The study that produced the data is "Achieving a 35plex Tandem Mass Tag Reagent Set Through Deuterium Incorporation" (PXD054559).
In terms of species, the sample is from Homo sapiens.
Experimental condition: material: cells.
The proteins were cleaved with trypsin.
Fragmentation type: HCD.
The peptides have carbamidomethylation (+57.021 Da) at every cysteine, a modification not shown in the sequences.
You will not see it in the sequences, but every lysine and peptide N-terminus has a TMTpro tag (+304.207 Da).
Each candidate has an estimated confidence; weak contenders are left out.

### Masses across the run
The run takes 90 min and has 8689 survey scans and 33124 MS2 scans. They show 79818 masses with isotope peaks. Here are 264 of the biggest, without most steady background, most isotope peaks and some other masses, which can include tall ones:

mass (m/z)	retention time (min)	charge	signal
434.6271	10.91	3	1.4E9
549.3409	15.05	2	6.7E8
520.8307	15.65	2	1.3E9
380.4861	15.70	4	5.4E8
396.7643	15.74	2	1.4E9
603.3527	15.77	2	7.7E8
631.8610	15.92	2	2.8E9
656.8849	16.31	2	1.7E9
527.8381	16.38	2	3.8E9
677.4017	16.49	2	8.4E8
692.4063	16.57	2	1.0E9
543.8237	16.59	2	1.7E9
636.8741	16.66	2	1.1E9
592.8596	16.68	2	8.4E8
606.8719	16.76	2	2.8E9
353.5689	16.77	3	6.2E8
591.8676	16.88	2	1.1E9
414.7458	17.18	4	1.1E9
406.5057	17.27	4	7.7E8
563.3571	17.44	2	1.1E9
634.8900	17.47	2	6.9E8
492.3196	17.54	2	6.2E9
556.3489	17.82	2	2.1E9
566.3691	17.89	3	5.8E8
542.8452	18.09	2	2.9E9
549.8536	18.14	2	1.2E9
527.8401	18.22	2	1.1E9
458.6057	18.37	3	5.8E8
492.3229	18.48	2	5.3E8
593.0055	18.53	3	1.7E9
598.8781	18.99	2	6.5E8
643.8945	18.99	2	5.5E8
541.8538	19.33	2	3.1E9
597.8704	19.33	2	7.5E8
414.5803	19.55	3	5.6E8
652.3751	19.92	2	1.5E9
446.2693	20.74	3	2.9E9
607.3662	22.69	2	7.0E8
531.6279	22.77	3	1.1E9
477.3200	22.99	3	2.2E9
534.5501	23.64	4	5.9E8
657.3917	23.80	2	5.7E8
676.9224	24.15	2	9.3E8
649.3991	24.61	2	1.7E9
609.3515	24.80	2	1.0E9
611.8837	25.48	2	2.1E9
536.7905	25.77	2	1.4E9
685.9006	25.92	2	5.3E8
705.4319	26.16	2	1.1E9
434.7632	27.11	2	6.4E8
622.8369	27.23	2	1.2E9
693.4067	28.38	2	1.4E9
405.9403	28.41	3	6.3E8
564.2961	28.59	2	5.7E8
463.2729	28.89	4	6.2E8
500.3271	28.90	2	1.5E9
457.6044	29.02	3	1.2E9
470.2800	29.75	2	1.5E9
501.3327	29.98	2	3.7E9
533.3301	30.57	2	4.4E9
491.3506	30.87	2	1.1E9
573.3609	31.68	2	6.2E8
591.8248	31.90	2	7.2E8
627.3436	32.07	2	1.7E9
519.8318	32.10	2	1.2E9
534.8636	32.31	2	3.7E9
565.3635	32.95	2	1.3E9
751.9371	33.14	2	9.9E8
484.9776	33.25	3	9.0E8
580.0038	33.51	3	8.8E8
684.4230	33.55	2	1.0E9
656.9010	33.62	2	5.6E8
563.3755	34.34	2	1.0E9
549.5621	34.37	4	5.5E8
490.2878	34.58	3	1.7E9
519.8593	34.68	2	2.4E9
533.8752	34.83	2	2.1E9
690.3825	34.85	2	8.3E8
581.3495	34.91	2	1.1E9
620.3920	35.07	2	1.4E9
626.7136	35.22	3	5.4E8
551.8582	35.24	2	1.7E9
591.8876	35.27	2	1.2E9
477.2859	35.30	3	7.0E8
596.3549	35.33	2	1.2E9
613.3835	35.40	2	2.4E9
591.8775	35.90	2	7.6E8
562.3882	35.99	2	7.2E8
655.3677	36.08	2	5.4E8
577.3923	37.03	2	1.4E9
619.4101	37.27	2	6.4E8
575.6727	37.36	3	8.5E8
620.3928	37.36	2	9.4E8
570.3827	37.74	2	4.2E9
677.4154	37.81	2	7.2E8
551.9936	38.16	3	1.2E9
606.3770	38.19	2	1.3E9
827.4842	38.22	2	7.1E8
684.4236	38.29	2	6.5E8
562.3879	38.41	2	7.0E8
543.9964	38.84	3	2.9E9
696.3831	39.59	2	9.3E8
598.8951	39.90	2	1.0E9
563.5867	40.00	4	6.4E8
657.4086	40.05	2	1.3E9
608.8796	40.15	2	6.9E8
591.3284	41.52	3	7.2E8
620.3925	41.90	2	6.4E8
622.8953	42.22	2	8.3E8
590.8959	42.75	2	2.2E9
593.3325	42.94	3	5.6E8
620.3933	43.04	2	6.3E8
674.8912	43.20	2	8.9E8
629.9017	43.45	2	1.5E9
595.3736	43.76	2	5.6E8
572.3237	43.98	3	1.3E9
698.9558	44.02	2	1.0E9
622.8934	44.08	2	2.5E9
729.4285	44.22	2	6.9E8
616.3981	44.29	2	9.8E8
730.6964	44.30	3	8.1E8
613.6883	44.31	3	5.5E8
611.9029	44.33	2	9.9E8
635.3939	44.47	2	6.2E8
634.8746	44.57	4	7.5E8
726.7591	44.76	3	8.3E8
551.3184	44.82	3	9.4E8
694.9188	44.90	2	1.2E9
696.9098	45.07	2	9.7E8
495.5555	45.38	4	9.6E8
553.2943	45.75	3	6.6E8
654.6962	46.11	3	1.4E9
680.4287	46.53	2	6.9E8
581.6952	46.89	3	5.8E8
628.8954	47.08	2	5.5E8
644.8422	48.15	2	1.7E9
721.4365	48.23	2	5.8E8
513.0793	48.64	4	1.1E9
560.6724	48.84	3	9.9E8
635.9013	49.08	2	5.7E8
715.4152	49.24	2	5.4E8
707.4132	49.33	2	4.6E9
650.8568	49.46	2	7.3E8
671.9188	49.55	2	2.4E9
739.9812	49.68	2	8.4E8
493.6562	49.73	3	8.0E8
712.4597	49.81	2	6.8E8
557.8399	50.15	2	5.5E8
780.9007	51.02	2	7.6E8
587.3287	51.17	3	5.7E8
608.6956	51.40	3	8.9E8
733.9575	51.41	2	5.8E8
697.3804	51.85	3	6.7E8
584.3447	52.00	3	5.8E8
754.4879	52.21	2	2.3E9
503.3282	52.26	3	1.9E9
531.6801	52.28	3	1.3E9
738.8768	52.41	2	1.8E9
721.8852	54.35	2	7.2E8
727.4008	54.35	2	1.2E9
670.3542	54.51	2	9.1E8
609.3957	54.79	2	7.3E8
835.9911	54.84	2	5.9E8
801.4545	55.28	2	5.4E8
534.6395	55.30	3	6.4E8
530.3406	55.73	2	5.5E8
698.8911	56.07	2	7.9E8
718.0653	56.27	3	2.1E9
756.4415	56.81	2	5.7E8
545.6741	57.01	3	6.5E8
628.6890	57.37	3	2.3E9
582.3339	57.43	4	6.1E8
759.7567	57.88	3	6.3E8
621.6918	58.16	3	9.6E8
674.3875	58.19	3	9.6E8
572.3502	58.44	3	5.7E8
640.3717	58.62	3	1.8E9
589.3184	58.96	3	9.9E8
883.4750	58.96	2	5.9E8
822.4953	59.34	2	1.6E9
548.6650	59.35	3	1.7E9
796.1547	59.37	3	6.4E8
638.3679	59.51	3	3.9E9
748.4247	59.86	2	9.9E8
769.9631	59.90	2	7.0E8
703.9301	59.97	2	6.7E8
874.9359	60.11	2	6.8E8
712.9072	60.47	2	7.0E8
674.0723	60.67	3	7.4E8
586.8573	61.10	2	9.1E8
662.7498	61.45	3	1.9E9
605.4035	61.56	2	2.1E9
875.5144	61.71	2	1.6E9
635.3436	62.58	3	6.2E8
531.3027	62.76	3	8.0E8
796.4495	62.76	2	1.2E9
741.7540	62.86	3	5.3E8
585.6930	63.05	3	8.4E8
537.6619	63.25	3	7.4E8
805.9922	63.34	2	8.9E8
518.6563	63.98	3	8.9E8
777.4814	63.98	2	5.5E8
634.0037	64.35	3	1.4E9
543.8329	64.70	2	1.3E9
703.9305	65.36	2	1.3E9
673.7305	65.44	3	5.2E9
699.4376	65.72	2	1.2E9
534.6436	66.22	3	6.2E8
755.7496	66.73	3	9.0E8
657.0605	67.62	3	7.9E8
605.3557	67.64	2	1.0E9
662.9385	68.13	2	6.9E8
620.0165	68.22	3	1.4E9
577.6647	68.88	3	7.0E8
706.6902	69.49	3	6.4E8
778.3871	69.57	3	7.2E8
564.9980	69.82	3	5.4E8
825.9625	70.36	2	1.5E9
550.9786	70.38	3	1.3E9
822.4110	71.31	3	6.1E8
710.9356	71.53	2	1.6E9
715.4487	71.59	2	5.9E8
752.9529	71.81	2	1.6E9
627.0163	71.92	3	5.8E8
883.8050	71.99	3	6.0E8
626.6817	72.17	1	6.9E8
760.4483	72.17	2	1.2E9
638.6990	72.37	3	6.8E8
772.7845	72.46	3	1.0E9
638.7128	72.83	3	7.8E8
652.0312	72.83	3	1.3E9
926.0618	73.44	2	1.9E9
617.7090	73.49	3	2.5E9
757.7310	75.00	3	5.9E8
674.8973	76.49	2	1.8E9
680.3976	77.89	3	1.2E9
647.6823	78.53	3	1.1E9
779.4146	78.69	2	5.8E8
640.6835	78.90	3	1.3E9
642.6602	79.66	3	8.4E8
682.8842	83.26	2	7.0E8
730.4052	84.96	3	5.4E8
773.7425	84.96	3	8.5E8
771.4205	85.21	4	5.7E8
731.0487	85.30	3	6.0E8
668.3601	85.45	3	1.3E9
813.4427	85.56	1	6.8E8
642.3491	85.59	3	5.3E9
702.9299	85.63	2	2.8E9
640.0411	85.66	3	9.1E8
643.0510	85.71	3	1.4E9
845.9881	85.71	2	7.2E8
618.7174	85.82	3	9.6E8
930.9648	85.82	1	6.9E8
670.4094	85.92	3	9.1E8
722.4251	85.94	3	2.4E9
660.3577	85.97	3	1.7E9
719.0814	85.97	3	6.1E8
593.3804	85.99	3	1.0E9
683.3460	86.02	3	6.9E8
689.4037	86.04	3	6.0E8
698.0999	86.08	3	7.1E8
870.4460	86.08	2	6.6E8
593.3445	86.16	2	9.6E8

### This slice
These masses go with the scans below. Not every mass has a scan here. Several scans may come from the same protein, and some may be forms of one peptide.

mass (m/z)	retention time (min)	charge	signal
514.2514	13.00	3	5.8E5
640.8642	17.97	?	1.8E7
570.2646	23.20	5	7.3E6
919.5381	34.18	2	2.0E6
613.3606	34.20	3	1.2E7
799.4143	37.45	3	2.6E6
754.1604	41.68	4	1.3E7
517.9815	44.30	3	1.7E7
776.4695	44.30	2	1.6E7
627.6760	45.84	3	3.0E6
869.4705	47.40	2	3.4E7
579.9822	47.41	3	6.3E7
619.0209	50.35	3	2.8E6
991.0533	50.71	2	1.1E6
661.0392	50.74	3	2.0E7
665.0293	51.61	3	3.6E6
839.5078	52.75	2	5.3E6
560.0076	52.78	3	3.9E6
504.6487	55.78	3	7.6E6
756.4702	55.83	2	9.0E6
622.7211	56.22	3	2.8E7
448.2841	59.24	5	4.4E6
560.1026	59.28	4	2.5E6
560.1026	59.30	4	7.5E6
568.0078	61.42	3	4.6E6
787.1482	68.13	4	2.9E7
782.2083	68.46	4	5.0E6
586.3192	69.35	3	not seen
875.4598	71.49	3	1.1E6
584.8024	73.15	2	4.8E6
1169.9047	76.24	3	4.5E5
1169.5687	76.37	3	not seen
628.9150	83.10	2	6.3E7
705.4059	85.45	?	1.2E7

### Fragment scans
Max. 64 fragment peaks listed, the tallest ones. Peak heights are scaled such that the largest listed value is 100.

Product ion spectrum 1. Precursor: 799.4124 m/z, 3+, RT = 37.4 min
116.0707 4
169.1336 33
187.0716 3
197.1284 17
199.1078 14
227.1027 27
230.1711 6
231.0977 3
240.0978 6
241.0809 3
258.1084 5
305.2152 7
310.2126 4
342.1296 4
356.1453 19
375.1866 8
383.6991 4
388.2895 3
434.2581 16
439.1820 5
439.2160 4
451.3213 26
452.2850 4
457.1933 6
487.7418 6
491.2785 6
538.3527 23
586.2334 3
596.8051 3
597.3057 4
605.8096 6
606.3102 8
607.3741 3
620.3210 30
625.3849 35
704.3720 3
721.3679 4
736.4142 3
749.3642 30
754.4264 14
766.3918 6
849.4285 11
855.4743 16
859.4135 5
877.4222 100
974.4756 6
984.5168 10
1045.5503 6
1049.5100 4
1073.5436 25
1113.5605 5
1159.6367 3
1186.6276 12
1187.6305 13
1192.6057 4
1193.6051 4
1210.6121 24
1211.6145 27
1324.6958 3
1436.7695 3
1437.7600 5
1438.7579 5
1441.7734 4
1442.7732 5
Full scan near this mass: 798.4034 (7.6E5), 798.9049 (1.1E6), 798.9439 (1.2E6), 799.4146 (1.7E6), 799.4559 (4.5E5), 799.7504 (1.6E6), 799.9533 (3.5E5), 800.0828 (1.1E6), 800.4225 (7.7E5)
Top candidate: EGEEQPVLPEETESSK (confidence 0.99)
Protein: E3 ubiquitin-protein ligase UBR5 (UBR5, O95071)
Labelled peaks: 451.3213 is y1; 538.3527 is y2; 625.3849 is y3; 754.4264 is y4; 855.4743 is y5; 984.5168 is y6; 1113.5605 is y7; 1210.6121 is y8; 605.8096 is y8^2; 434.2581 is b1; 491.2785 is b2; 620.3210 is b3; 749.3642 is b4; 877.4222 is b5; 974.4756 is b6; 1073.5436 is b7; 1186.6276 is b8; 607.3741 is y3-H2O; 736.4142 is y4-H2O; 1192.6057 is y8-H2O; 596.8051 is y8-H2O^2; 859.4135 is b5-H2O; 721.3679 is a4; 849.4285 is a5; 1045.5503 is a7; 169.1336 is int PV-CO; 187.0716 is int GE; 197.1284 is int PV; 199.1078 is int PE-CO; 227.1027 is int PE; 231.0977 is int ET; 240.0978 is int EQ-H2O; 258.1084 is int EQ; 310.2126 is int PVL; 356.1453 is int PEE; 457.1933 is int PEET; 586.2334 is int PEETE; 305.2152 is cleaved tag; 597.3057 is y8-H2O^2 M+1; 606.3102 is y8^2 M+1; 1187.6305 is b8 M+1; 1193.6051 is y8-H2O M+1; 1211.6145 is y8 M+1

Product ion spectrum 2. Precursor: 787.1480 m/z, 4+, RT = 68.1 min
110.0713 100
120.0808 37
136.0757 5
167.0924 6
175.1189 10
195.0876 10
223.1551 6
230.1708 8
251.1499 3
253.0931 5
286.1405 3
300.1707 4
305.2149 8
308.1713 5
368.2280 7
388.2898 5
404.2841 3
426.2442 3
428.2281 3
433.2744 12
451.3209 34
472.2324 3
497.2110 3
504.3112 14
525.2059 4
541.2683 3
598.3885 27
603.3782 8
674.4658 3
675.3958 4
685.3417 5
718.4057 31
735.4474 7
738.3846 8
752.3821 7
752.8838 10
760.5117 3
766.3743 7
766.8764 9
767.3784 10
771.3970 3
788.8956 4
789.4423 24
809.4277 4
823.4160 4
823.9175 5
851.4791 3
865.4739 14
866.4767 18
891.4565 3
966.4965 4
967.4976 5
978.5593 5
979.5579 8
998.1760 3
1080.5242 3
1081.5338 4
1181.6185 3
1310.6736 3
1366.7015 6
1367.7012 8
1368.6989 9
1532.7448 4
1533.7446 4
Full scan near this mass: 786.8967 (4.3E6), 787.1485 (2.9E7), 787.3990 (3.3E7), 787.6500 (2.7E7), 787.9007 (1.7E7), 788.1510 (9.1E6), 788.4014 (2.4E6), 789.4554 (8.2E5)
Top candidate: QAVDFLSNEGHIYSTVDDDHFK (confidence 0.99)
Protein: Replication protein A 32 kDa subunit (RPA2, P15927)
Labelled peaks: 451.3209 is y1; 598.3885 is y2; 735.4474 is y3; 368.2280 is y3^2; 1080.5242 is y6; 433.2744 is b1; 504.3112 is b2; 603.3782 is b3; 718.4057 is b4; 865.4739 is b5; 978.5593 is b6; 167.0924 is int GH-CO; 195.0876 is int GH; 223.1551 is int HI-CO; 251.1499 is int HI; 253.0931 is int DH; 286.1405 is int AVD; 308.1713 is int GHI; 110.0713 is immonium H; 120.0808 is immonium F; 136.0757 is immonium Y; 305.2149 is cleaved tag; 1081.5338 is y6 M+1

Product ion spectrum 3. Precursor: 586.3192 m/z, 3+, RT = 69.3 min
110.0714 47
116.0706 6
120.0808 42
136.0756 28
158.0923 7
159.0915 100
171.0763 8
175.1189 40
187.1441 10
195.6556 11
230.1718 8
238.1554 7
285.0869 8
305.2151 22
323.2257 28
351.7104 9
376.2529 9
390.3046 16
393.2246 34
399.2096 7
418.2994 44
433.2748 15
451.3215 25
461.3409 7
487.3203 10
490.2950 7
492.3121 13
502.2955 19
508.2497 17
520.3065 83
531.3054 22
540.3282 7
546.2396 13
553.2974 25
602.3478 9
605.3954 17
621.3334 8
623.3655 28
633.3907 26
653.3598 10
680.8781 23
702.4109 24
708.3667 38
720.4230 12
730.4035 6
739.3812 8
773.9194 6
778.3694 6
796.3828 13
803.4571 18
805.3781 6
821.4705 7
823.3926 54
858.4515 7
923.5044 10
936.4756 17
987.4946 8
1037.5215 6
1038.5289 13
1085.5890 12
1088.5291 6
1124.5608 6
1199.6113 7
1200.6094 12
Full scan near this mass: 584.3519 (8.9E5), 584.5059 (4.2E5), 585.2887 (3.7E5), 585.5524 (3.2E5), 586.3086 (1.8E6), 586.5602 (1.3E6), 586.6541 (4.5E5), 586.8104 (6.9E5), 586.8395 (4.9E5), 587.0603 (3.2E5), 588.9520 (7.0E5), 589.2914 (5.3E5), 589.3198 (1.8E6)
Top candidate: AGSISTLDSLDFAR (confidence 0.99)
Protein: RAB11-binding protein RELCH (RELCH, Q9P260)
Labelled peaks: 175.1189 is y1; 393.2246 is y3; 508.2497 is y4; 621.3334 is y5; 708.3667 is y6; 823.3926 is y7; 936.4756 is y8; 1037.5215 is y9; 1124.5608 is y10; 376.2529 is b1; 433.2748 is b2; 520.3065 is b3; 633.3907 is b4; 720.4230 is b5; 821.4705 is b6; 158.0923 is y1-NH3; 805.3781 is y7-H2O; 502.2955 is b3-H2O; 702.4109 is b5-H2O; 803.4571 is b6-H2O; 492.3121 is a3; 605.3954 is a4; 120.0808 is immonium F; 305.2151 is cleaved tag

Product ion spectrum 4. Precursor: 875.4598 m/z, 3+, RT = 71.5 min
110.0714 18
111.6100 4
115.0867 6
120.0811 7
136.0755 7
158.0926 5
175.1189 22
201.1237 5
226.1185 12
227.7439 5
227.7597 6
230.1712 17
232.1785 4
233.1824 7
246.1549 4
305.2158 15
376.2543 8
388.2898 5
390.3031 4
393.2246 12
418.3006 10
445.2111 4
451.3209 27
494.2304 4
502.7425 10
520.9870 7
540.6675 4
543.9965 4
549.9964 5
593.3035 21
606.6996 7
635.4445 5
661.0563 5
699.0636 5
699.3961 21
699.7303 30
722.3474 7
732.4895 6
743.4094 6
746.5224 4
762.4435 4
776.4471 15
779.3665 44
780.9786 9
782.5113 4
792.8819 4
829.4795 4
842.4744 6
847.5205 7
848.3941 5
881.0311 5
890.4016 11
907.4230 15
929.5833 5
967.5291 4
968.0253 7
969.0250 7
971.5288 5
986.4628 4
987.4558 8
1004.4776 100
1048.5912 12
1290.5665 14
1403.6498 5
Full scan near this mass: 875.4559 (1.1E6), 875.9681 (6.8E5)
Top candidate: AFGYVCGGEGQHQFFAIK (confidence 0.90)
Protein: Disabled homolog 2 (DAB2, P98082)
Labelled peaks: 451.3209 is y1; 635.4445 is y3; 782.5113 is y4; 929.5833 is y5; 376.2543 is b1; 743.4094 is b4; 842.4744 is b5; 848.3941 is b13^2; 986.4628 is b15-H2O^2; 110.0714 is immonium H; 120.0811 is immonium F; 136.0755 is immonium Y; 305.2158 is cleaved tag

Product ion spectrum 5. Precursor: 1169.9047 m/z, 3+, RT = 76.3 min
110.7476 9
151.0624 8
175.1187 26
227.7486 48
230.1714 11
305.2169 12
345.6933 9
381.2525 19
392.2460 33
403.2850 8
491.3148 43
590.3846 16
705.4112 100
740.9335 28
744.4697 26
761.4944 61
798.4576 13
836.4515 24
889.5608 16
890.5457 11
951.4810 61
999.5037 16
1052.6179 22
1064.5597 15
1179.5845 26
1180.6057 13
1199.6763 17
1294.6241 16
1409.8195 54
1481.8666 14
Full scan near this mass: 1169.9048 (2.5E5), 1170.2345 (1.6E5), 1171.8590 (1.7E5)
Top candidate: SVVDMDLDDTDDGDDNAPLFYQPGKR selected as M+1 (confidence 0.65); alternatively SVVDMDLDDTDDGDDN(deam)APLFYQPGKR (confidence 0.30)
The extra dalton could be deamidation or an isotope peak.
Protein: E3 ubiquitin-protein ligase UBR5 (UBR5, O95071)
Labelled peaks, assuming the first: 175.1187 is y1; 761.4944 is y4; 381.2525 is y4^2; 889.5608 is y5; 1052.6179 is y6; 1199.6763 is y7; 1409.8195 is y9; 740.9335 is y10^2; 392.2460 is b1; 491.3148 is b2; 590.3846 is b3; 705.4112 is b4; 836.4515 is b5; 951.4810 is b6; 1064.5597 is b7; 1179.5845 is b8; 1294.6241 is b9; 744.4697 is y4-NH3; 305.2169 is cleaved tag

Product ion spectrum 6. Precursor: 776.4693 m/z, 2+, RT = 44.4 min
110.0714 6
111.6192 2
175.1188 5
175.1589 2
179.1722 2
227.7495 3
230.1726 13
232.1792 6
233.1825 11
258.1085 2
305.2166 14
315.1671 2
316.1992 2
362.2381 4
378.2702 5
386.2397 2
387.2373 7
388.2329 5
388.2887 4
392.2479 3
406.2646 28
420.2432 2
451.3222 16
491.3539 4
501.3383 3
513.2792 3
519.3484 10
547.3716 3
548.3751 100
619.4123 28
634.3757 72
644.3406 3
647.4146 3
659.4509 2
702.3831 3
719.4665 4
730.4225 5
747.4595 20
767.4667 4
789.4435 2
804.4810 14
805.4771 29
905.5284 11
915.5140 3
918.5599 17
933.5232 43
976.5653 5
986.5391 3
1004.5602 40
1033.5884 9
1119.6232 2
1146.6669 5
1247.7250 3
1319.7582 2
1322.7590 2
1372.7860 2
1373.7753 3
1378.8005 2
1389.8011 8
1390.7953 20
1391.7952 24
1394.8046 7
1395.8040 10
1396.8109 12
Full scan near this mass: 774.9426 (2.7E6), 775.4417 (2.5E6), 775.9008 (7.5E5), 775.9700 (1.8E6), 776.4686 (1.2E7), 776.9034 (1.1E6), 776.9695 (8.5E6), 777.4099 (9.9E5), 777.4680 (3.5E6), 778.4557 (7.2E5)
Top candidate: TIDIGEAPK (confidence 0.99)
Protein: Transmembrane emp24 domain-containing protein 2 (TMED2, Q15363)
Labelled peaks: 451.3222 is y1; 548.3751 is y2; 619.4123 is y3; 805.4771 is y5; 918.5599 is y6; 1033.5884 is y7; 1146.6669 is y8; 406.2646 is b1; 519.3484 is b2; 634.3757 is b3; 747.4595 is b4; 804.4810 is b5; 933.5232 is b6; 1004.5602 is b7; 501.3383 is b2-H2O; 915.5140 is b6-H2O; 378.2702 is a1; 491.3539 is a2; 719.4665 is a4; 905.5284 is a6; 976.5653 is a7; 767.4667 is precursor-H2O^2; 258.1085 is int GEA; 305.2166 is cleaved tag

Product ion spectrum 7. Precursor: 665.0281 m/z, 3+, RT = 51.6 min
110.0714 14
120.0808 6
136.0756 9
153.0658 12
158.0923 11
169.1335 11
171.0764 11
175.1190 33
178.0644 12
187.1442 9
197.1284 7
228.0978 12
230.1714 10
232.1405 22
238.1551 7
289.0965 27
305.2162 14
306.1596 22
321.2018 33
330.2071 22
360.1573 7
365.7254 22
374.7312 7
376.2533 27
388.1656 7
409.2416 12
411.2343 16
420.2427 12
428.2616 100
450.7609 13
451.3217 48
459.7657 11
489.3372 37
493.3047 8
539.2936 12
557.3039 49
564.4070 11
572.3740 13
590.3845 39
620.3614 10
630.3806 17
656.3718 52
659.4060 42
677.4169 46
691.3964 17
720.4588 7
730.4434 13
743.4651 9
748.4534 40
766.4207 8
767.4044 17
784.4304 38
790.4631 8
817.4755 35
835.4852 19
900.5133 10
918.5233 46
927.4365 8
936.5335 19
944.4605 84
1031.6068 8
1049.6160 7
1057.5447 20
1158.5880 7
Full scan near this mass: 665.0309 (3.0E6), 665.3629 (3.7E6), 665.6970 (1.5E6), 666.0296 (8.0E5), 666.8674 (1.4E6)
Top candidate: ALTSASTLCQVEPVGR (confidence 0.99)
Protein: DnaJ homolog subfamily C member 2 (DNAJC2, Q99543)
Labelled peaks: 175.1190 is y1; 232.1405 is y2; 428.2616 is y4; 557.3039 is y5; 656.3718 is y6; 784.4304 is y7; 944.4605 is y8; 1057.5447 is y9; 1158.5880 is y10; 376.2533 is b1; 489.3372 is b2; 590.3845 is b3; 677.4169 is b4; 748.4534 is b5; 835.4852 is b6; 936.5335 is b7; 1049.6160 is b8; 158.0923 is y1-NH3; 411.2343 is y4-NH3; 539.2936 is y5-H2O; 766.4207 is y7-H2O; 767.4044 is y7-NH3; 927.4365 is y8-NH3; 572.3740 is b3-H2O; 659.4060 is b4-H2O; 730.4434 is b5-H2O; 817.4755 is b6-H2O; 918.5233 is b7-H2O; 1031.6068 is b8-H2O; 720.4588 is a5; 169.1335 is int PV-CO; 197.1284 is int PV; 289.0965 is int CQ; 388.1656 is int CQV; 305.2162 is cleaved tag

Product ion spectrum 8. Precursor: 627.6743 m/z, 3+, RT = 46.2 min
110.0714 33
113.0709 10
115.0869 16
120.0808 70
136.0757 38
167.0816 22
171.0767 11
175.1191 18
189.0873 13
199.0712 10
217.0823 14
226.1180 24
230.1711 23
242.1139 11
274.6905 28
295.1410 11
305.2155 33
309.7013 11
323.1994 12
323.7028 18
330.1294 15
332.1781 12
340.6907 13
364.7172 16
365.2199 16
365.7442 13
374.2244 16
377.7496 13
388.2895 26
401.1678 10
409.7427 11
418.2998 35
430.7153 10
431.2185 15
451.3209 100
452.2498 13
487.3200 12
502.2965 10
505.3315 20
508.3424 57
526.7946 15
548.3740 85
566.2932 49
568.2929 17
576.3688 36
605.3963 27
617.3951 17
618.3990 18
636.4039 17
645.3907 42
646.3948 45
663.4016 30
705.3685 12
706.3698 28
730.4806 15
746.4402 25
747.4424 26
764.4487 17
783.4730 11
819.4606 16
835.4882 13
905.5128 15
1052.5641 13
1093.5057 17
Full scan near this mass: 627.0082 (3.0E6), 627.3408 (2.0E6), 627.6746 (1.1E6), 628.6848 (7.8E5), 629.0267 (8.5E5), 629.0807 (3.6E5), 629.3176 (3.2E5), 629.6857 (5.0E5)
Top candidate: no confident match

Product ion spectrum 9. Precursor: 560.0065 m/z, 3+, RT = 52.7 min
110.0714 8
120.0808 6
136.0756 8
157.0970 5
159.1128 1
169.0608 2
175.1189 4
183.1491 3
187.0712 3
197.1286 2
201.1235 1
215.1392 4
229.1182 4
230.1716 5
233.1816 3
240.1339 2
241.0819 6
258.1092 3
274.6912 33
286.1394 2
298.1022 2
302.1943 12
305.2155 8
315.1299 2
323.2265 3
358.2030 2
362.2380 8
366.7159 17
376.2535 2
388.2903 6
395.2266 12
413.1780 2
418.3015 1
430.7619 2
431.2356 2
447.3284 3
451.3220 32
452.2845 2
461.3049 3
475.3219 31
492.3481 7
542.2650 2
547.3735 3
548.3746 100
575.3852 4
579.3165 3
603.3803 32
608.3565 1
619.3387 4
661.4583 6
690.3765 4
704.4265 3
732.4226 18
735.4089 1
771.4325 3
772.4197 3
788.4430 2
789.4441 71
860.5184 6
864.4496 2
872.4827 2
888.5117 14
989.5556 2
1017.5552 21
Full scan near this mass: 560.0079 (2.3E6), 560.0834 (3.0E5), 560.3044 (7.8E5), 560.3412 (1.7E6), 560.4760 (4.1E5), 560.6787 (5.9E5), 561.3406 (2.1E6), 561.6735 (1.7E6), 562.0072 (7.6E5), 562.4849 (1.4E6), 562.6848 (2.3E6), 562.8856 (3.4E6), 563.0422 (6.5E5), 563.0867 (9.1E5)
Top candidate: GLQEGVELPK (confidence 0.99)
Protein: NF-kappa-B inhibitor-interacting Ras-like protein 1 (NKIRAS1, Q9NYS0)
Labelled peaks: 451.3220 is y1; 548.3746 is y2; 274.6912 is y2^2; 661.4583 is y3; 362.2380 is b1; 475.3219 is b2; 603.3803 is b3; 732.4226 is b4; 789.4441 is b5; 888.5117 is b6; 1017.5552 is b7; 771.4325 is b5-H2O; 772.4197 is b5-NH3; 447.3284 is a2; 575.3852 is a3; 704.4265 is a4; 860.5184 is a6; 989.5556 is a7; 157.0970 is int GV; 169.0608 is int EG-H2O; 187.0712 is int EG; 201.1235 is int VE-CO; 229.1182 is int VE; 258.1092 is int QE; 286.1394 is int EGV; 315.1299 is int QEG; 305.2155 is cleaved tag

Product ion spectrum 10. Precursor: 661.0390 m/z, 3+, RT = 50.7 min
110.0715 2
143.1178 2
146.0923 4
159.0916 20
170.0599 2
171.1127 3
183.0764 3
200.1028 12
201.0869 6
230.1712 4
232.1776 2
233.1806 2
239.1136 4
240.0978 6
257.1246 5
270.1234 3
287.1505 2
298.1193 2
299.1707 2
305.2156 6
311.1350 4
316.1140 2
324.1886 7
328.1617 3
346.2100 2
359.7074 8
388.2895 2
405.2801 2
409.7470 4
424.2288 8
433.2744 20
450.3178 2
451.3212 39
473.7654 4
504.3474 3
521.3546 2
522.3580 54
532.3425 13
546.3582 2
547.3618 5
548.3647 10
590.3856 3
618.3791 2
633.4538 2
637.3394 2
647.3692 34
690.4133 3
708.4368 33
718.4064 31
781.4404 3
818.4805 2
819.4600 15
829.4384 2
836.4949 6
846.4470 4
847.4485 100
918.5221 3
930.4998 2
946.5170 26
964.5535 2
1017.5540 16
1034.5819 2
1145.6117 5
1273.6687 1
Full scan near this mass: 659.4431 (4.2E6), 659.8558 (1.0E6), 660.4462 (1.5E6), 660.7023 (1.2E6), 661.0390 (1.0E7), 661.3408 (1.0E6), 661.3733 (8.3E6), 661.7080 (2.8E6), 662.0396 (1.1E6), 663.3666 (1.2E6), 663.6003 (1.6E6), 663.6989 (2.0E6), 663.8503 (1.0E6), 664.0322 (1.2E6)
Top candidate: QVDAEVAQQWAK (confidence 0.99)
Protein: NF-kappa-B inhibitor-interacting Ras-like protein 1 (NKIRAS1, Q9NYS0)
Labelled peaks: 451.3212 is y1; 522.3580 is y2; 708.4368 is y3; 836.4949 is y4; 964.5535 is y5; 433.2744 is b1; 532.3425 is b2; 647.3692 is b3; 718.4064 is b4; 847.4485 is b5; 946.5170 is b6; 1017.5540 is b7; 1145.6117 is b8; 1273.6687 is b9; 346.2100 is y3-NH3^2; 818.4805 is y4-H2O; 829.4384 is b5-H2O; 405.2801 is a1; 504.3474 is a2; 690.4133 is a4; 918.5221 is a6; 143.1178 is int VA-CO; 171.1127 is int VA; 183.0764 is int AE-H2O; 200.1028 is int AQ; 201.0869 is int AE; 257.1246 is int QQ; 299.1707 is int VAQ; 316.1140 is int DAE; 328.1617 is int AQQ; 159.0916 is immonium W; 305.2156 is cleaved tag

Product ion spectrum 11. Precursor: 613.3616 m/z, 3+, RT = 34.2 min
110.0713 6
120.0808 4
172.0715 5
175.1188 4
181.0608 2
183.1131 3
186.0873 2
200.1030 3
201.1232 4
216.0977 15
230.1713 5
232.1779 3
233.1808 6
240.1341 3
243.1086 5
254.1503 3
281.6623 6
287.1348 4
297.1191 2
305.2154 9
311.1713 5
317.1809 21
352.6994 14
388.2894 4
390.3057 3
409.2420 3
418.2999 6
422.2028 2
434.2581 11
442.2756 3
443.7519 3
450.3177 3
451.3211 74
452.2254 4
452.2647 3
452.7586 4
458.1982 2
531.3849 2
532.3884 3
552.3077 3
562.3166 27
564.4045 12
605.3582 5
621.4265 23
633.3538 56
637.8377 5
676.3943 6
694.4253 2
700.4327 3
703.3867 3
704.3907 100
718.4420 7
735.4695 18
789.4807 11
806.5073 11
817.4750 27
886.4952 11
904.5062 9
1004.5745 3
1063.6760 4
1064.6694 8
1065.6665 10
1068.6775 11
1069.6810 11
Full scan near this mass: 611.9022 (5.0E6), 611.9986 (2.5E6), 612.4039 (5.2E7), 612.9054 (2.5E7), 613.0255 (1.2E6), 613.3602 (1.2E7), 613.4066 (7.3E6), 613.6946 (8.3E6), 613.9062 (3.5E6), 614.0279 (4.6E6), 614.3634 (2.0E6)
Top candidate: EQAALSQANGIK (confidence 0.99)
Protein: Tripartite motif-containing protein 16-like protein (TRIM16L, Q309B1) (or a close relative)
Labelled peaks: 451.3211 is y1; 564.4045 is y2; 621.4265 is y3; 735.4695 is y4; 806.5073 is y5; 434.2581 is b1; 562.3166 is b2; 633.3538 is b3; 704.3907 is b4; 817.4750 is b5; 904.5062 is b6; 718.4420 is y4-NH3; 789.4807 is y5-NH3; 1004.5745 is y7-NH3; 886.4952 is b6-H2O; 605.3582 is a3; 676.3943 is a4; 172.0715 is int NG; 183.1131 is int LS-H2O; 186.0873 is int AN; 200.1030 is int QA; 201.1232 is int LS; 216.0977 is int SQ; 243.1086 is int ANG; 287.1348 is int SQA; 305.2154 is cleaved tag

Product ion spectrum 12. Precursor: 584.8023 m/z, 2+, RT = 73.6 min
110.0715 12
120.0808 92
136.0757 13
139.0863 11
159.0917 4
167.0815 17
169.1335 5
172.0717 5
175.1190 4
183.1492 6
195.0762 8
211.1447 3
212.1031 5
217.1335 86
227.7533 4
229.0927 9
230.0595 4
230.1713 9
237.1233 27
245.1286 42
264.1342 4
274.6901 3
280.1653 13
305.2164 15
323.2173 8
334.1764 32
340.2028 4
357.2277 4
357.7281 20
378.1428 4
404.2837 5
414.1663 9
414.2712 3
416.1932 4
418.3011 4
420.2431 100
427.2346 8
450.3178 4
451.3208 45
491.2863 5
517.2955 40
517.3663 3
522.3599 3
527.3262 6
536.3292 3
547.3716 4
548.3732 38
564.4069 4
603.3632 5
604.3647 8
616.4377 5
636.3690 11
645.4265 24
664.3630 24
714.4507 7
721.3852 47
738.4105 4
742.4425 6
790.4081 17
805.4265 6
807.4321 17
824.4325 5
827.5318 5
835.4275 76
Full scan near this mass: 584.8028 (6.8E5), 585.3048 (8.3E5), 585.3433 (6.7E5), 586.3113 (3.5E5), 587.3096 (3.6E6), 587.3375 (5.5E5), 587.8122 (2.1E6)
Top candidate: DPFGNPFA (confidence 0.95)
Protein: Disabled homolog 2 (DAB2, P98082)
Labelled peaks: 237.1233 is y2; 334.1764 is y3; 420.2431 is b1; 517.2955 is b2; 664.3630 is b3; 721.3852 is b4; 835.4275 is b5; 636.3690 is a3; 807.4321 is a5; 172.0717 is int GN; 212.1031 is int NP; 217.1335 is int PF-CO; 245.1286 is int PF; 416.1932 is int PFGN; 120.0808 is immonium F; 305.2164 is cleaved tag

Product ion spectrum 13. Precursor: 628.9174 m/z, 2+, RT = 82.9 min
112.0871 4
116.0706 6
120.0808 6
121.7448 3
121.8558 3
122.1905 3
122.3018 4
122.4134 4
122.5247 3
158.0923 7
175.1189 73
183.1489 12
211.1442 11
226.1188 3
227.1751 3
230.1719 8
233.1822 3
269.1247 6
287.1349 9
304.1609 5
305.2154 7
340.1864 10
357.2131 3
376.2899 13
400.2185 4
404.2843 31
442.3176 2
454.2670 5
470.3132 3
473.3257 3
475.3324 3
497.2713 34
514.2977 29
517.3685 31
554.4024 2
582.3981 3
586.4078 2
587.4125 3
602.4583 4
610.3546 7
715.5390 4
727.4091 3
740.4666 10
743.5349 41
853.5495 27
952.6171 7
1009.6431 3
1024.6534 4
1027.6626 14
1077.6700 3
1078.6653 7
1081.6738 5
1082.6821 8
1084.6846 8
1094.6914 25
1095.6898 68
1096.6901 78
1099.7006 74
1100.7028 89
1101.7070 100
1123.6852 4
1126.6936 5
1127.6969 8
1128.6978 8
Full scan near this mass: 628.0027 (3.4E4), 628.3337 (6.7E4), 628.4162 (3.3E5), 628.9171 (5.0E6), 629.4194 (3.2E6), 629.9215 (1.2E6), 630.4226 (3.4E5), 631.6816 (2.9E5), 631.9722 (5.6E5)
Top candidate: VLLLPLER (confidence 0.95)
Protein: E3 ubiquitin-protein ligase UBR5 (UBR5, O95071)
Labelled peaks: 175.1189 is y1; 304.1609 is y2; 514.2977 is y4; 740.4666 is y6; 853.5495 is y7; 404.2843 is b1; 517.3685 is b2; 743.5349 is b4; 158.0923 is y1-NH3; 287.1349 is y2-NH3; 400.2185 is y3-NH3; 497.2713 is y4-NH3; 610.3546 is y5-NH3; 376.2899 is a1; 602.4583 is a3; 715.5390 is a4; 340.1864 is int PLE; 112.0871 is immonium R-NH3; 305.2154 is cleaved tag

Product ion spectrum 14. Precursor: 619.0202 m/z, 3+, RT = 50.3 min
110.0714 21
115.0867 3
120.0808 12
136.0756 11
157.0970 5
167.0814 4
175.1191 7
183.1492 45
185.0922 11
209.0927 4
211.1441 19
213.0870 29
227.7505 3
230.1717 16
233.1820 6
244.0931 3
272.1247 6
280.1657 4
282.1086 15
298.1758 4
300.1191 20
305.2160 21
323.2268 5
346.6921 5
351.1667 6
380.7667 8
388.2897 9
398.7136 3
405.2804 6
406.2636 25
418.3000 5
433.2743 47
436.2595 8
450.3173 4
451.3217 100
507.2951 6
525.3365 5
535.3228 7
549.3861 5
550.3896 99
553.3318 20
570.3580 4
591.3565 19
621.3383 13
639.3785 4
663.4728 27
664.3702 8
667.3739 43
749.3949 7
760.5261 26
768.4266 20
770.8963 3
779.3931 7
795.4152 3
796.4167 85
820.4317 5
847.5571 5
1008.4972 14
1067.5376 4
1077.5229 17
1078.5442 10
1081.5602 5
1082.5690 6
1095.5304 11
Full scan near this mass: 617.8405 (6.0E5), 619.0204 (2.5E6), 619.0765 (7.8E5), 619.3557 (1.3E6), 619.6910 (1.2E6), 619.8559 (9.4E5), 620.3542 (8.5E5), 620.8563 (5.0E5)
Top candidate: TFNEPDSPIVK (confidence 0.99)
Protein: Bromodomain and WD repeat-containing protein 3 (BRWD3, Q6RI45)
Labelled peaks: 451.3217 is y1; 550.3896 is y2; 663.4728 is y3; 760.5261 is y4; 380.7667 is y4^2; 847.5571 is y5; 406.2636 is b1; 553.3318 is b2; 667.3739 is b3; 796.4167 is b4; 1008.4972 is b6; 1095.5304 is b7; 535.3228 is b2-H2O; 779.3931 is b4-NH3; 1077.5229 is b7-H2O; 525.3365 is a2; 639.3785 is a3; 768.4266 is a4; 1067.5376 is a7; 157.0970 is int SP-CO; 167.0814 is int SP-H2O; 183.1492 is int PI-CO; 185.0922 is int SP; 211.1441 is int PI; 213.0870 is int PD; 244.0931 is int NE; 280.1657 is int SPI-H2O; 282.1086 is int PDS-H2O; 298.1758 is int SPI; 300.1191 is int PDS; 120.0808 is immonium F; 305.2160 is cleaved tag

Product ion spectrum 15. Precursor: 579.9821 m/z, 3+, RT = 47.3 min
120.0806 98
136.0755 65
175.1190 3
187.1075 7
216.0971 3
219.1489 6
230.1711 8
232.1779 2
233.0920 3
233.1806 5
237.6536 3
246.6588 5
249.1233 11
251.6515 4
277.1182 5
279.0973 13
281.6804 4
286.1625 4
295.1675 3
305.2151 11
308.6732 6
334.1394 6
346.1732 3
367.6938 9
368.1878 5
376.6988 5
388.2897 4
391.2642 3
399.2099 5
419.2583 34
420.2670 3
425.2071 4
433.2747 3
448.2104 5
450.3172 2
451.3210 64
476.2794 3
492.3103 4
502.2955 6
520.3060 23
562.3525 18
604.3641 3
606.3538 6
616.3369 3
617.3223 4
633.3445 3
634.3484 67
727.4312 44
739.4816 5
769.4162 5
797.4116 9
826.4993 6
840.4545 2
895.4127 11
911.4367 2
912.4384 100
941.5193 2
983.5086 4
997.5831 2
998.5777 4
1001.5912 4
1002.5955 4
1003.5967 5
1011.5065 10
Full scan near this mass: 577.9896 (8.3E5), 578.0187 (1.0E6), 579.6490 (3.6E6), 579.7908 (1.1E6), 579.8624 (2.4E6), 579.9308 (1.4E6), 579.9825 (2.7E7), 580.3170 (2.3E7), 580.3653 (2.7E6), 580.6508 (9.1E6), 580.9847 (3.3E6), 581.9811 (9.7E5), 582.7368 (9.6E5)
Top candidate: NTNYDVFEK (confidence 0.99)
Protein: Small ribosomal subunit protein uS15m (MRPS15, P82914)
Labelled peaks: 451.3210 is y1; 727.4312 is y3; 826.4993 is y4; 941.5193 is y5; 419.2583 is b1; 520.3060 is b2; 634.3484 is b3; 797.4116 is b4; 912.4384 is b5; 1011.5065 is b6; 562.3525 is y2-H2O; 281.6804 is y2-H2O^2; 502.2955 is b2-H2O; 616.3369 is b3-H2O; 617.3223 is b3-NH3; 895.4127 is b5-NH3; 391.2642 is a1; 492.3103 is a2; 606.3538 is a3; 769.4162 is a4; 983.5086 is a6; 216.0971 is int TN; 249.1233 is int FE-CO; 277.1182 is int FE; 279.0973 is int YD; 120.0806 is immonium F; 136.0755 is immonium Y; 305.2151 is cleaved tag

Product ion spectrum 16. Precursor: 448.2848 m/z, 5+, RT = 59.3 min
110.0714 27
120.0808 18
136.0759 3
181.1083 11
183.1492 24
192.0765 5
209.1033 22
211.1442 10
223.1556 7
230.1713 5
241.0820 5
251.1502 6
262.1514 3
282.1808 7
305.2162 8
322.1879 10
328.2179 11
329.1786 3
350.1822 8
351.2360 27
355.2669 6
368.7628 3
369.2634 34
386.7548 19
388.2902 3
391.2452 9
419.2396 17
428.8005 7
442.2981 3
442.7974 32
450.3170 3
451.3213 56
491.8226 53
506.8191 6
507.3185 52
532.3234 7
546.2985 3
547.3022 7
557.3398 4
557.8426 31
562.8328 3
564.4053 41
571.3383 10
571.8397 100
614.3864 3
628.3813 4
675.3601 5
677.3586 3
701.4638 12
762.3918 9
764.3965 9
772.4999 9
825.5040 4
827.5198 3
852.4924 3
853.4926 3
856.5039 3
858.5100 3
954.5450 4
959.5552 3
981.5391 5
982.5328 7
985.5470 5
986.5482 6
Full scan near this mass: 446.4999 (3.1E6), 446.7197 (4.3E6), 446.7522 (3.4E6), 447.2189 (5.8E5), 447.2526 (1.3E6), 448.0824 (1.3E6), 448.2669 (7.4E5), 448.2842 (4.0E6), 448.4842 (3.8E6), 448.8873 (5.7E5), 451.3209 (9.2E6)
Top candidate: KFEEIPIAHIK (confidence 0.99)
Protein: Small ribosomal subunit protein uS11m (MRPS11, P82912)
Labelled peaks: 451.3213 is y1; 564.4053 is y2; 701.4638 is y3; 351.2360 is y3^2; 772.4999 is y4; 386.7548 is y4^2; 491.8226 is y6^2; 328.2179 is y6^3; 369.2634 is b1^2; 442.7974 is b2^2; 507.3185 is b3^2; 571.8397 is b4^2; 628.3813 is b5^2; 562.8328 is b4-H2O^2; 181.1083 is int AH-CO; 183.1492 is int IP-CO; 209.1033 is int AH; 211.1442 is int IP; 223.1556 is int HI-CO; 251.1502 is int HI; 282.1808 is int PIA; 322.1879 is int IAH; 419.2396 is int PIAH; 532.3234 is int PIAHI; 110.0714 is immonium H; 120.0808 is immonium F; 305.2162 is cleaved tag

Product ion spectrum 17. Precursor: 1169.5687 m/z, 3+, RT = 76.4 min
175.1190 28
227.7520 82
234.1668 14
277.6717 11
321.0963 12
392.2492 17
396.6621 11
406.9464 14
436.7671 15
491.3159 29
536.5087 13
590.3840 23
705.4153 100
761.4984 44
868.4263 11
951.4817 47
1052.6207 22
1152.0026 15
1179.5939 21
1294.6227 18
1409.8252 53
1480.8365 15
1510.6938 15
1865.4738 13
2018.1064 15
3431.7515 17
Top candidate: SVVDMDLDDTDDGDDNAPLFYQPGKR (confidence 0.99)
Protein: E3 ubiquitin-protein ligase UBR5 (UBR5, O95071)
Labelled peaks: 175.1190 is y1; 761.4984 is y4; 1052.6207 is y6; 1409.8252 is y9; 392.2492 is b1; 491.3159 is b2; 590.3840 is b3; 705.4153 is b4; 951.4817 is b6; 1179.5939 is b8; 1294.6227 is b9; 1510.6938 is b11; 436.7671 is y5-NH3^2

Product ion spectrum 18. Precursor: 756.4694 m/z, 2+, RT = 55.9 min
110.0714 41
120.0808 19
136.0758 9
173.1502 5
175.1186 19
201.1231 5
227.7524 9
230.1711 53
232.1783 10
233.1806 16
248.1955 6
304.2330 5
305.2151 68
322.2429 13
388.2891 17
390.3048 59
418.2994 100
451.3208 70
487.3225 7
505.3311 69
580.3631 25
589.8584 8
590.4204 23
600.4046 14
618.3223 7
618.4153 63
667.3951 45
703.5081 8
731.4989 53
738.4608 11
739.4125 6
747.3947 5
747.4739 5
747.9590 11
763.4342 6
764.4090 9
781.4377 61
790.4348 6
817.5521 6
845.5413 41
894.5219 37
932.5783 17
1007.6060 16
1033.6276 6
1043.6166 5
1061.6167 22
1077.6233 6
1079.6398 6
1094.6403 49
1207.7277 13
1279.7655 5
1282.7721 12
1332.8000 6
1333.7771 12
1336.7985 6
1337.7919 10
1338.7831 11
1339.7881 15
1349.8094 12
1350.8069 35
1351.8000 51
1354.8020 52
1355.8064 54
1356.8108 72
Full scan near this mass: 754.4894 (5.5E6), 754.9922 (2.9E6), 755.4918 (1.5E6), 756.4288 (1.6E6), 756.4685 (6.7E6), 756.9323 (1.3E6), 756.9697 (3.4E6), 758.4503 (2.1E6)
Top candidate: ISLLNSEK (confidence 0.99)
Protein: RAB11-binding protein RELCH (RELCH, Q9P260)
Labelled peaks: 451.3208 is y1; 580.3631 is y2; 667.3951 is y3; 781.4377 is y4; 894.5219 is y5; 1007.6060 is y6; 1094.6403 is y7; 418.2994 is b1; 505.3311 is b2; 618.4153 is b3; 731.4989 is b4; 845.5413 is b5; 932.5783 is b6; 1061.6167 is b7; 763.4342 is y4-H2O; 764.4090 is y4-NH3; 487.3225 is b2-H2O; 600.4046 is b3-H2O; 390.3048 is a1; 590.4204 is a3; 703.5081 is a4; 817.5521 is a5; 1033.6276 is a7; 747.9590 is precursor-NH3^2; 201.1231 is int SL; 305.2151 is cleaved tag

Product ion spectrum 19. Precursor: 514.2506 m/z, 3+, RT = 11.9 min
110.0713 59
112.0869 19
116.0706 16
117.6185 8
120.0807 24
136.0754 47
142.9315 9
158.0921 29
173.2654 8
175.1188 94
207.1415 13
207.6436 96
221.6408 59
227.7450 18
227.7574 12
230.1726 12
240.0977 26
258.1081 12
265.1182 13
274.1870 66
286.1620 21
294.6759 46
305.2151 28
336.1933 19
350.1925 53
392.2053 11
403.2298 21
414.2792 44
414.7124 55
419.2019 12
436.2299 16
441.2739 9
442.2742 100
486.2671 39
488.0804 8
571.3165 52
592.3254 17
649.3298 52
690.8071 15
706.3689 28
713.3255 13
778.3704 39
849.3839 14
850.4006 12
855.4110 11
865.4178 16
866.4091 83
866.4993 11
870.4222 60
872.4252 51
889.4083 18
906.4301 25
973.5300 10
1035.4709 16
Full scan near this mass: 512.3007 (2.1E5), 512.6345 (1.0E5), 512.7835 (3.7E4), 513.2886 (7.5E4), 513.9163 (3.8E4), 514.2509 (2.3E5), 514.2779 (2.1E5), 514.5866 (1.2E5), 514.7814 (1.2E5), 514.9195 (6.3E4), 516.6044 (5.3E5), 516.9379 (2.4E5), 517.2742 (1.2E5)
Top candidate: HEQEYM(ox)EVR (confidence 0.99)
Protein: Transmembrane emp24 domain-containing protein 2 (TMED2, Q15363)
Labelled peaks: 175.1188 is y1; 274.1870 is y2; 403.2298 is y3; 713.3255 is y5; 442.2742 is b1; 221.6408 is b1^2; 571.3165 is b2; 286.1620 is b2^2; 350.1925 is b3^2; 414.7124 is b4^2; 158.0921 is y1-NH3; 486.2671 is y4-CH4SO; 649.3298 is y5-CH4SO; 778.3704 is y6-CH4SO; 906.4301 is y7-CH4SO; 1035.4709 is y8-CH4SO; 414.2792 is a1; 240.0977 is int EQ-H2O; 258.1081 is int EQ; 110.0713 is immonium H; 112.0869 is immonium R-NH3; 136.0754 is immonium Y; 305.2151 is cleaved tag

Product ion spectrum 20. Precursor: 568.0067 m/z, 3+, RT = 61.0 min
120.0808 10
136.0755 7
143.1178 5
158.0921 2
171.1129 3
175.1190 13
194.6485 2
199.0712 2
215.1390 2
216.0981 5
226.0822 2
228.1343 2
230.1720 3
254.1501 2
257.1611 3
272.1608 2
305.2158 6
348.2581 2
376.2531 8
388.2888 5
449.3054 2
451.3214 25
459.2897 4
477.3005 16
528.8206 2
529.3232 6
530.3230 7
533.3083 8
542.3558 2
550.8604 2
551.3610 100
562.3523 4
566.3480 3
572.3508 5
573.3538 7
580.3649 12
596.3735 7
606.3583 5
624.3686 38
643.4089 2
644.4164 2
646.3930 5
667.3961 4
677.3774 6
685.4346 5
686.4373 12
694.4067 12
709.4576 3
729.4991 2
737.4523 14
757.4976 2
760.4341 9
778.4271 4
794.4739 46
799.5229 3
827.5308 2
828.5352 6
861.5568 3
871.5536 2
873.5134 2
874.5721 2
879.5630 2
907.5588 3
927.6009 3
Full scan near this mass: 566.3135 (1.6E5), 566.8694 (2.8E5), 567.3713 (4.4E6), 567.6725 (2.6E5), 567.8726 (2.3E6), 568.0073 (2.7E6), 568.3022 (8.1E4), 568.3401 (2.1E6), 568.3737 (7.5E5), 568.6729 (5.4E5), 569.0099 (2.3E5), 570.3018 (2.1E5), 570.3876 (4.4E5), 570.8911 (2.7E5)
Top candidate: ATFLGLTNEK (confidence 0.99)
Protein: E3 ubiquitin-protein ligase UBR5 (UBR5, O95071)
Labelled peaks: 451.3214 is y1; 580.3649 is y2; 694.4067 is y3; 376.2531 is b1; 477.3005 is b2; 624.3686 is b3; 737.4523 is b4; 794.4739 is b5; 907.5588 is b6; 562.3523 is y2-H2O; 677.3774 is y3-NH3; 778.4271 is y4-NH3; 459.2897 is b2-H2O; 606.3583 is b3-H2O; 348.2581 is a1; 449.3054 is a2; 596.3735 is a3; 709.4576 is a4; 879.5630 is a6; 143.1178 is int LG-CO; 171.1129 is int LG; 215.1390 is int LT; 216.0981 is int TN; 254.1501 is int GLT-H2O; 272.1608 is int GLT; 120.0808 is immonium F; 305.2158 is cleaved tag

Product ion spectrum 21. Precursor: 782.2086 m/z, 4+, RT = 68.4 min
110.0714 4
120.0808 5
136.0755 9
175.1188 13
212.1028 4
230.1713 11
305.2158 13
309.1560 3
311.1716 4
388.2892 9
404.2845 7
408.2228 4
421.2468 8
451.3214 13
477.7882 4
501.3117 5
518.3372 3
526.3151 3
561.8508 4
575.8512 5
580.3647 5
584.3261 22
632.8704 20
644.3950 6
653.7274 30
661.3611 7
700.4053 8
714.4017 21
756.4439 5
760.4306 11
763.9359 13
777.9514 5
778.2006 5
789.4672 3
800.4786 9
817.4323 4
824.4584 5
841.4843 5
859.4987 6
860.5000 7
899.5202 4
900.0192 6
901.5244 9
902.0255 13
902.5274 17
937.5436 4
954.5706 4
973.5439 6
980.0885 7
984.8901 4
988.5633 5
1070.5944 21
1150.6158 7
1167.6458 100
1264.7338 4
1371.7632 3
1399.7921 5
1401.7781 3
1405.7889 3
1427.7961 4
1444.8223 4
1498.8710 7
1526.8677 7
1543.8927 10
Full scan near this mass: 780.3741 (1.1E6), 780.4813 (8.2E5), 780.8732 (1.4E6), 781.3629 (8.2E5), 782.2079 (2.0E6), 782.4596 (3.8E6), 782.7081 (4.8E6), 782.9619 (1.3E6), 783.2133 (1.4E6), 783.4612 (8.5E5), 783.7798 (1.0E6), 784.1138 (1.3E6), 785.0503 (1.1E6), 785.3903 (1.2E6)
Top candidate: GRPPELPVNYVKPPNVVNITSAR (confidence 0.99)
Protein: Bromodomain and WD repeat-containing protein 3 (BRWD3, Q6RI45)
Labelled peaks: 175.1188 is y1; 661.3611 is y6; 760.4306 is y7; 859.4987 is y8; 973.5439 is y9; 1070.5944 is y10; 1167.6458 is y11; 584.3261 is y11^2; 800.4786 is y12^2; 988.5633 is y15^2; 518.3372 is b2; 841.4843 is b5; 421.2468 is b5^2; 954.5706 is b6; 477.7882 is b6^2; 526.3151 is b7^2; 575.8512 is b8^2; 1264.7338 is b9; 632.8704 is b9^2; 1427.7961 is b10; 714.4017 is b10^2; 1526.8677 is b11; 763.9359 is b11^2; 980.0885 is b12^2; 653.7274 is b12^3; 756.4439 is b15^3; 789.4672 is b16^3; 860.5000 is b18^3; 1150.6158 is y11-NH3; 501.3117 is b2-NH3; 824.4584 is b5-NH3; 937.5436 is b6-NH3; 1498.8710 is a11; 777.9514 is precursor-NH3^4; 212.1028 is int PN; 309.1560 is int PPN; 311.1716 is int PVN; 408.2228 is int PPNV; 136.0755 is immonium Y; 305.2158 is cleaved tag; 778.2006 is precursor-NH3^4 M+1

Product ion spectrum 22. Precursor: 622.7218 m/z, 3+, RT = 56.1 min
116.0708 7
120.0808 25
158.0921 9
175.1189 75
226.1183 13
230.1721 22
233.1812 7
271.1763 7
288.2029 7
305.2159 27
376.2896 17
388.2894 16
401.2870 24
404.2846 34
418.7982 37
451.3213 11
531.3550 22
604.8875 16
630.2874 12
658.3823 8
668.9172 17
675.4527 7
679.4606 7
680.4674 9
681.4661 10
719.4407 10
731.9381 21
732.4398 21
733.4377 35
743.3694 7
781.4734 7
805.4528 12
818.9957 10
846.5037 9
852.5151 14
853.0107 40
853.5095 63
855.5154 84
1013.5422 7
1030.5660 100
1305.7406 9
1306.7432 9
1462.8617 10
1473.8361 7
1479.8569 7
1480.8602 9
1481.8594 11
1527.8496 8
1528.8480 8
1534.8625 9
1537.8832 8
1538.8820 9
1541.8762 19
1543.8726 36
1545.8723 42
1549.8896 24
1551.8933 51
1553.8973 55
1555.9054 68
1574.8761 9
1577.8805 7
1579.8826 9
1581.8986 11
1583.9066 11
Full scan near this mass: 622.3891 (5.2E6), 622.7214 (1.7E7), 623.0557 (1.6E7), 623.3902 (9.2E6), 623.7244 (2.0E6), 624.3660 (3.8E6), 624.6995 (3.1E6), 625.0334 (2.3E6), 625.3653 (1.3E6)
Top candidate: VKPQFQEILR (confidence 0.99)
Protein: RAB11-binding protein RELCH (RELCH, Q9P260)
Labelled peaks: 175.1189 is y1; 288.2029 is y2; 401.2870 is y3; 658.3823 is y5; 805.4528 is y6; 1030.5660 is y8; 1462.8617 is y9; 731.9381 is y9^2; 404.2846 is b1; 418.7982 is b2^2; 531.3550 is b4^2; 604.8875 is b5^2; 668.9172 is b6^2; 733.4377 is b7^2; 846.5037 is b9^2; 158.0921 is y1-NH3; 271.1763 is y2-NH3; 1013.5422 is y8-NH3; 781.4734 is b8-NH3^2; 376.2896 is a1; 630.2874 is int PQFQE; 743.3694 is int PQFQEI; 120.0808 is immonium F; 305.2159 is cleaved tag; 732.4398 is y9^2 M+1

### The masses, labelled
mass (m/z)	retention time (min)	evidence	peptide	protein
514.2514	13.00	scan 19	HEQEYM(ox)EVR	TMED2
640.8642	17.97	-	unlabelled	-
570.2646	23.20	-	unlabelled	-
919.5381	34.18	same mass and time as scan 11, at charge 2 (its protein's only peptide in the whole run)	EQAALSQANGIK	TRIM16L (or a close relative) (rests on one peptide)
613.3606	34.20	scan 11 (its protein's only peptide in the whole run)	EQAALSQANGIK	TRIM16L (or a close relative) (rests on one peptide)
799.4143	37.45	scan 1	EGEEQPVLPEETESSK	UBR5
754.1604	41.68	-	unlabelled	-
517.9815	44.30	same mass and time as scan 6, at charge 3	TIDIGEAPK	TMED2
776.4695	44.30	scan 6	TIDIGEAPK	TMED2
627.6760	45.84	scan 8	unlabelled	-
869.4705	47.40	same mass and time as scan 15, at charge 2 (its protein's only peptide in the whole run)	NTNYDVFEK	MRPS15 (rests on one peptide)
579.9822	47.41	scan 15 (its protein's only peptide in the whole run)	NTNYDVFEK	MRPS15 (rests on one peptide)
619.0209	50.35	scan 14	TFNEPDSPIVK	BRWD3
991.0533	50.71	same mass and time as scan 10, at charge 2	QVDAEVAQQWAK	NKIRAS1
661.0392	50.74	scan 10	QVDAEVAQQWAK	NKIRAS1
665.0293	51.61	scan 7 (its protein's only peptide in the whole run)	ALTSASTLCQVEPVGR	DNAJC2 (rests on one peptide)
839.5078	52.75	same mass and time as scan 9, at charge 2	GLQEGVELPK	NKIRAS1
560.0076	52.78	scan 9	GLQEGVELPK	NKIRAS1
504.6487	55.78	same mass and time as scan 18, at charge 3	ISLLNSEK	RELCH
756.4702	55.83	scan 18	ISLLNSEK	RELCH
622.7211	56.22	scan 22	VKPQFQEILR	RELCH
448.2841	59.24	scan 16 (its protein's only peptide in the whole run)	KFEEIPIAHIK	MRPS11 (rests on one peptide)
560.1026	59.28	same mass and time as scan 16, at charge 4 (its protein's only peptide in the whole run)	KFEEIPIAHIK	MRPS11 (rests on one peptide)
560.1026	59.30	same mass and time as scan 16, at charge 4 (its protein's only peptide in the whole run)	KFEEIPIAHIK	MRPS11 (rests on one peptide)
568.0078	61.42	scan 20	ATFLGLTNEK	UBR5
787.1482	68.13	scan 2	QAVDFLSNEGHIYSTVDDDHFK	RPA2
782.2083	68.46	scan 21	GRPPELPVNYVKPPNVVNITSAR	BRWD3
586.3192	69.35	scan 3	AGSISTLDSLDFAR	RELCH
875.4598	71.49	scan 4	AFGYVCGGEGQHQFFAIK	DAB2
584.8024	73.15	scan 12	DPFGNPFA	DAB2
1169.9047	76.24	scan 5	SVVDMDLDDTDDGDDNAPLFYQPGKR selected as M+1 (uncertain)	UBR5
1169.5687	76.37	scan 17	SVVDMDLDDTDDGDDNAPLFYQPGKR	UBR5
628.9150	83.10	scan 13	VLLLPLER	UBR5
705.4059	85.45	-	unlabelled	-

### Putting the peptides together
- Scans 1, 5, 13, 17 and 20: 4 peptides of E3 ubiquitin-protein ligase UBR5 (UBR5, O95071). These scans cover residues 296-303, 414-423, 2121-2136 and 2486-2511 of its 2799 residues.
- Scans 3, 18 and 22: 3 peptides of RAB11-binding protein RELCH (RELCH, Q9P260). These scans cover residues 178-191, 366-373 and 878-887 of its 1216 residues.
- Scans 4 and 12: 2 peptides of Disabled homolog 2 (DAB2, P98082). These scans cover residues 133-150 and 763-770 of its 770 residues.
- Scans 6 and 19: 2 peptides of Transmembrane emp24 domain-containing protein 2 (TMED2, Q15363). These scans cover residues 109-117 and 146-154 of its 201 residues.
- Scans 9 and 10: 2 peptides of NF-kappa-B inhibitor-interacting Ras-like protein 1 (NKIRAS1, Q9NYS0). These scans cover residues 64-73 and 129-140 of its 192 residues.
- Scans 14 and 21: 2 peptides of Bromodomain and WD repeat-containing protein 3 (BRWD3, Q6RI45). These scans cover residues 128-150 and 1219-1229 of its 1802 residues.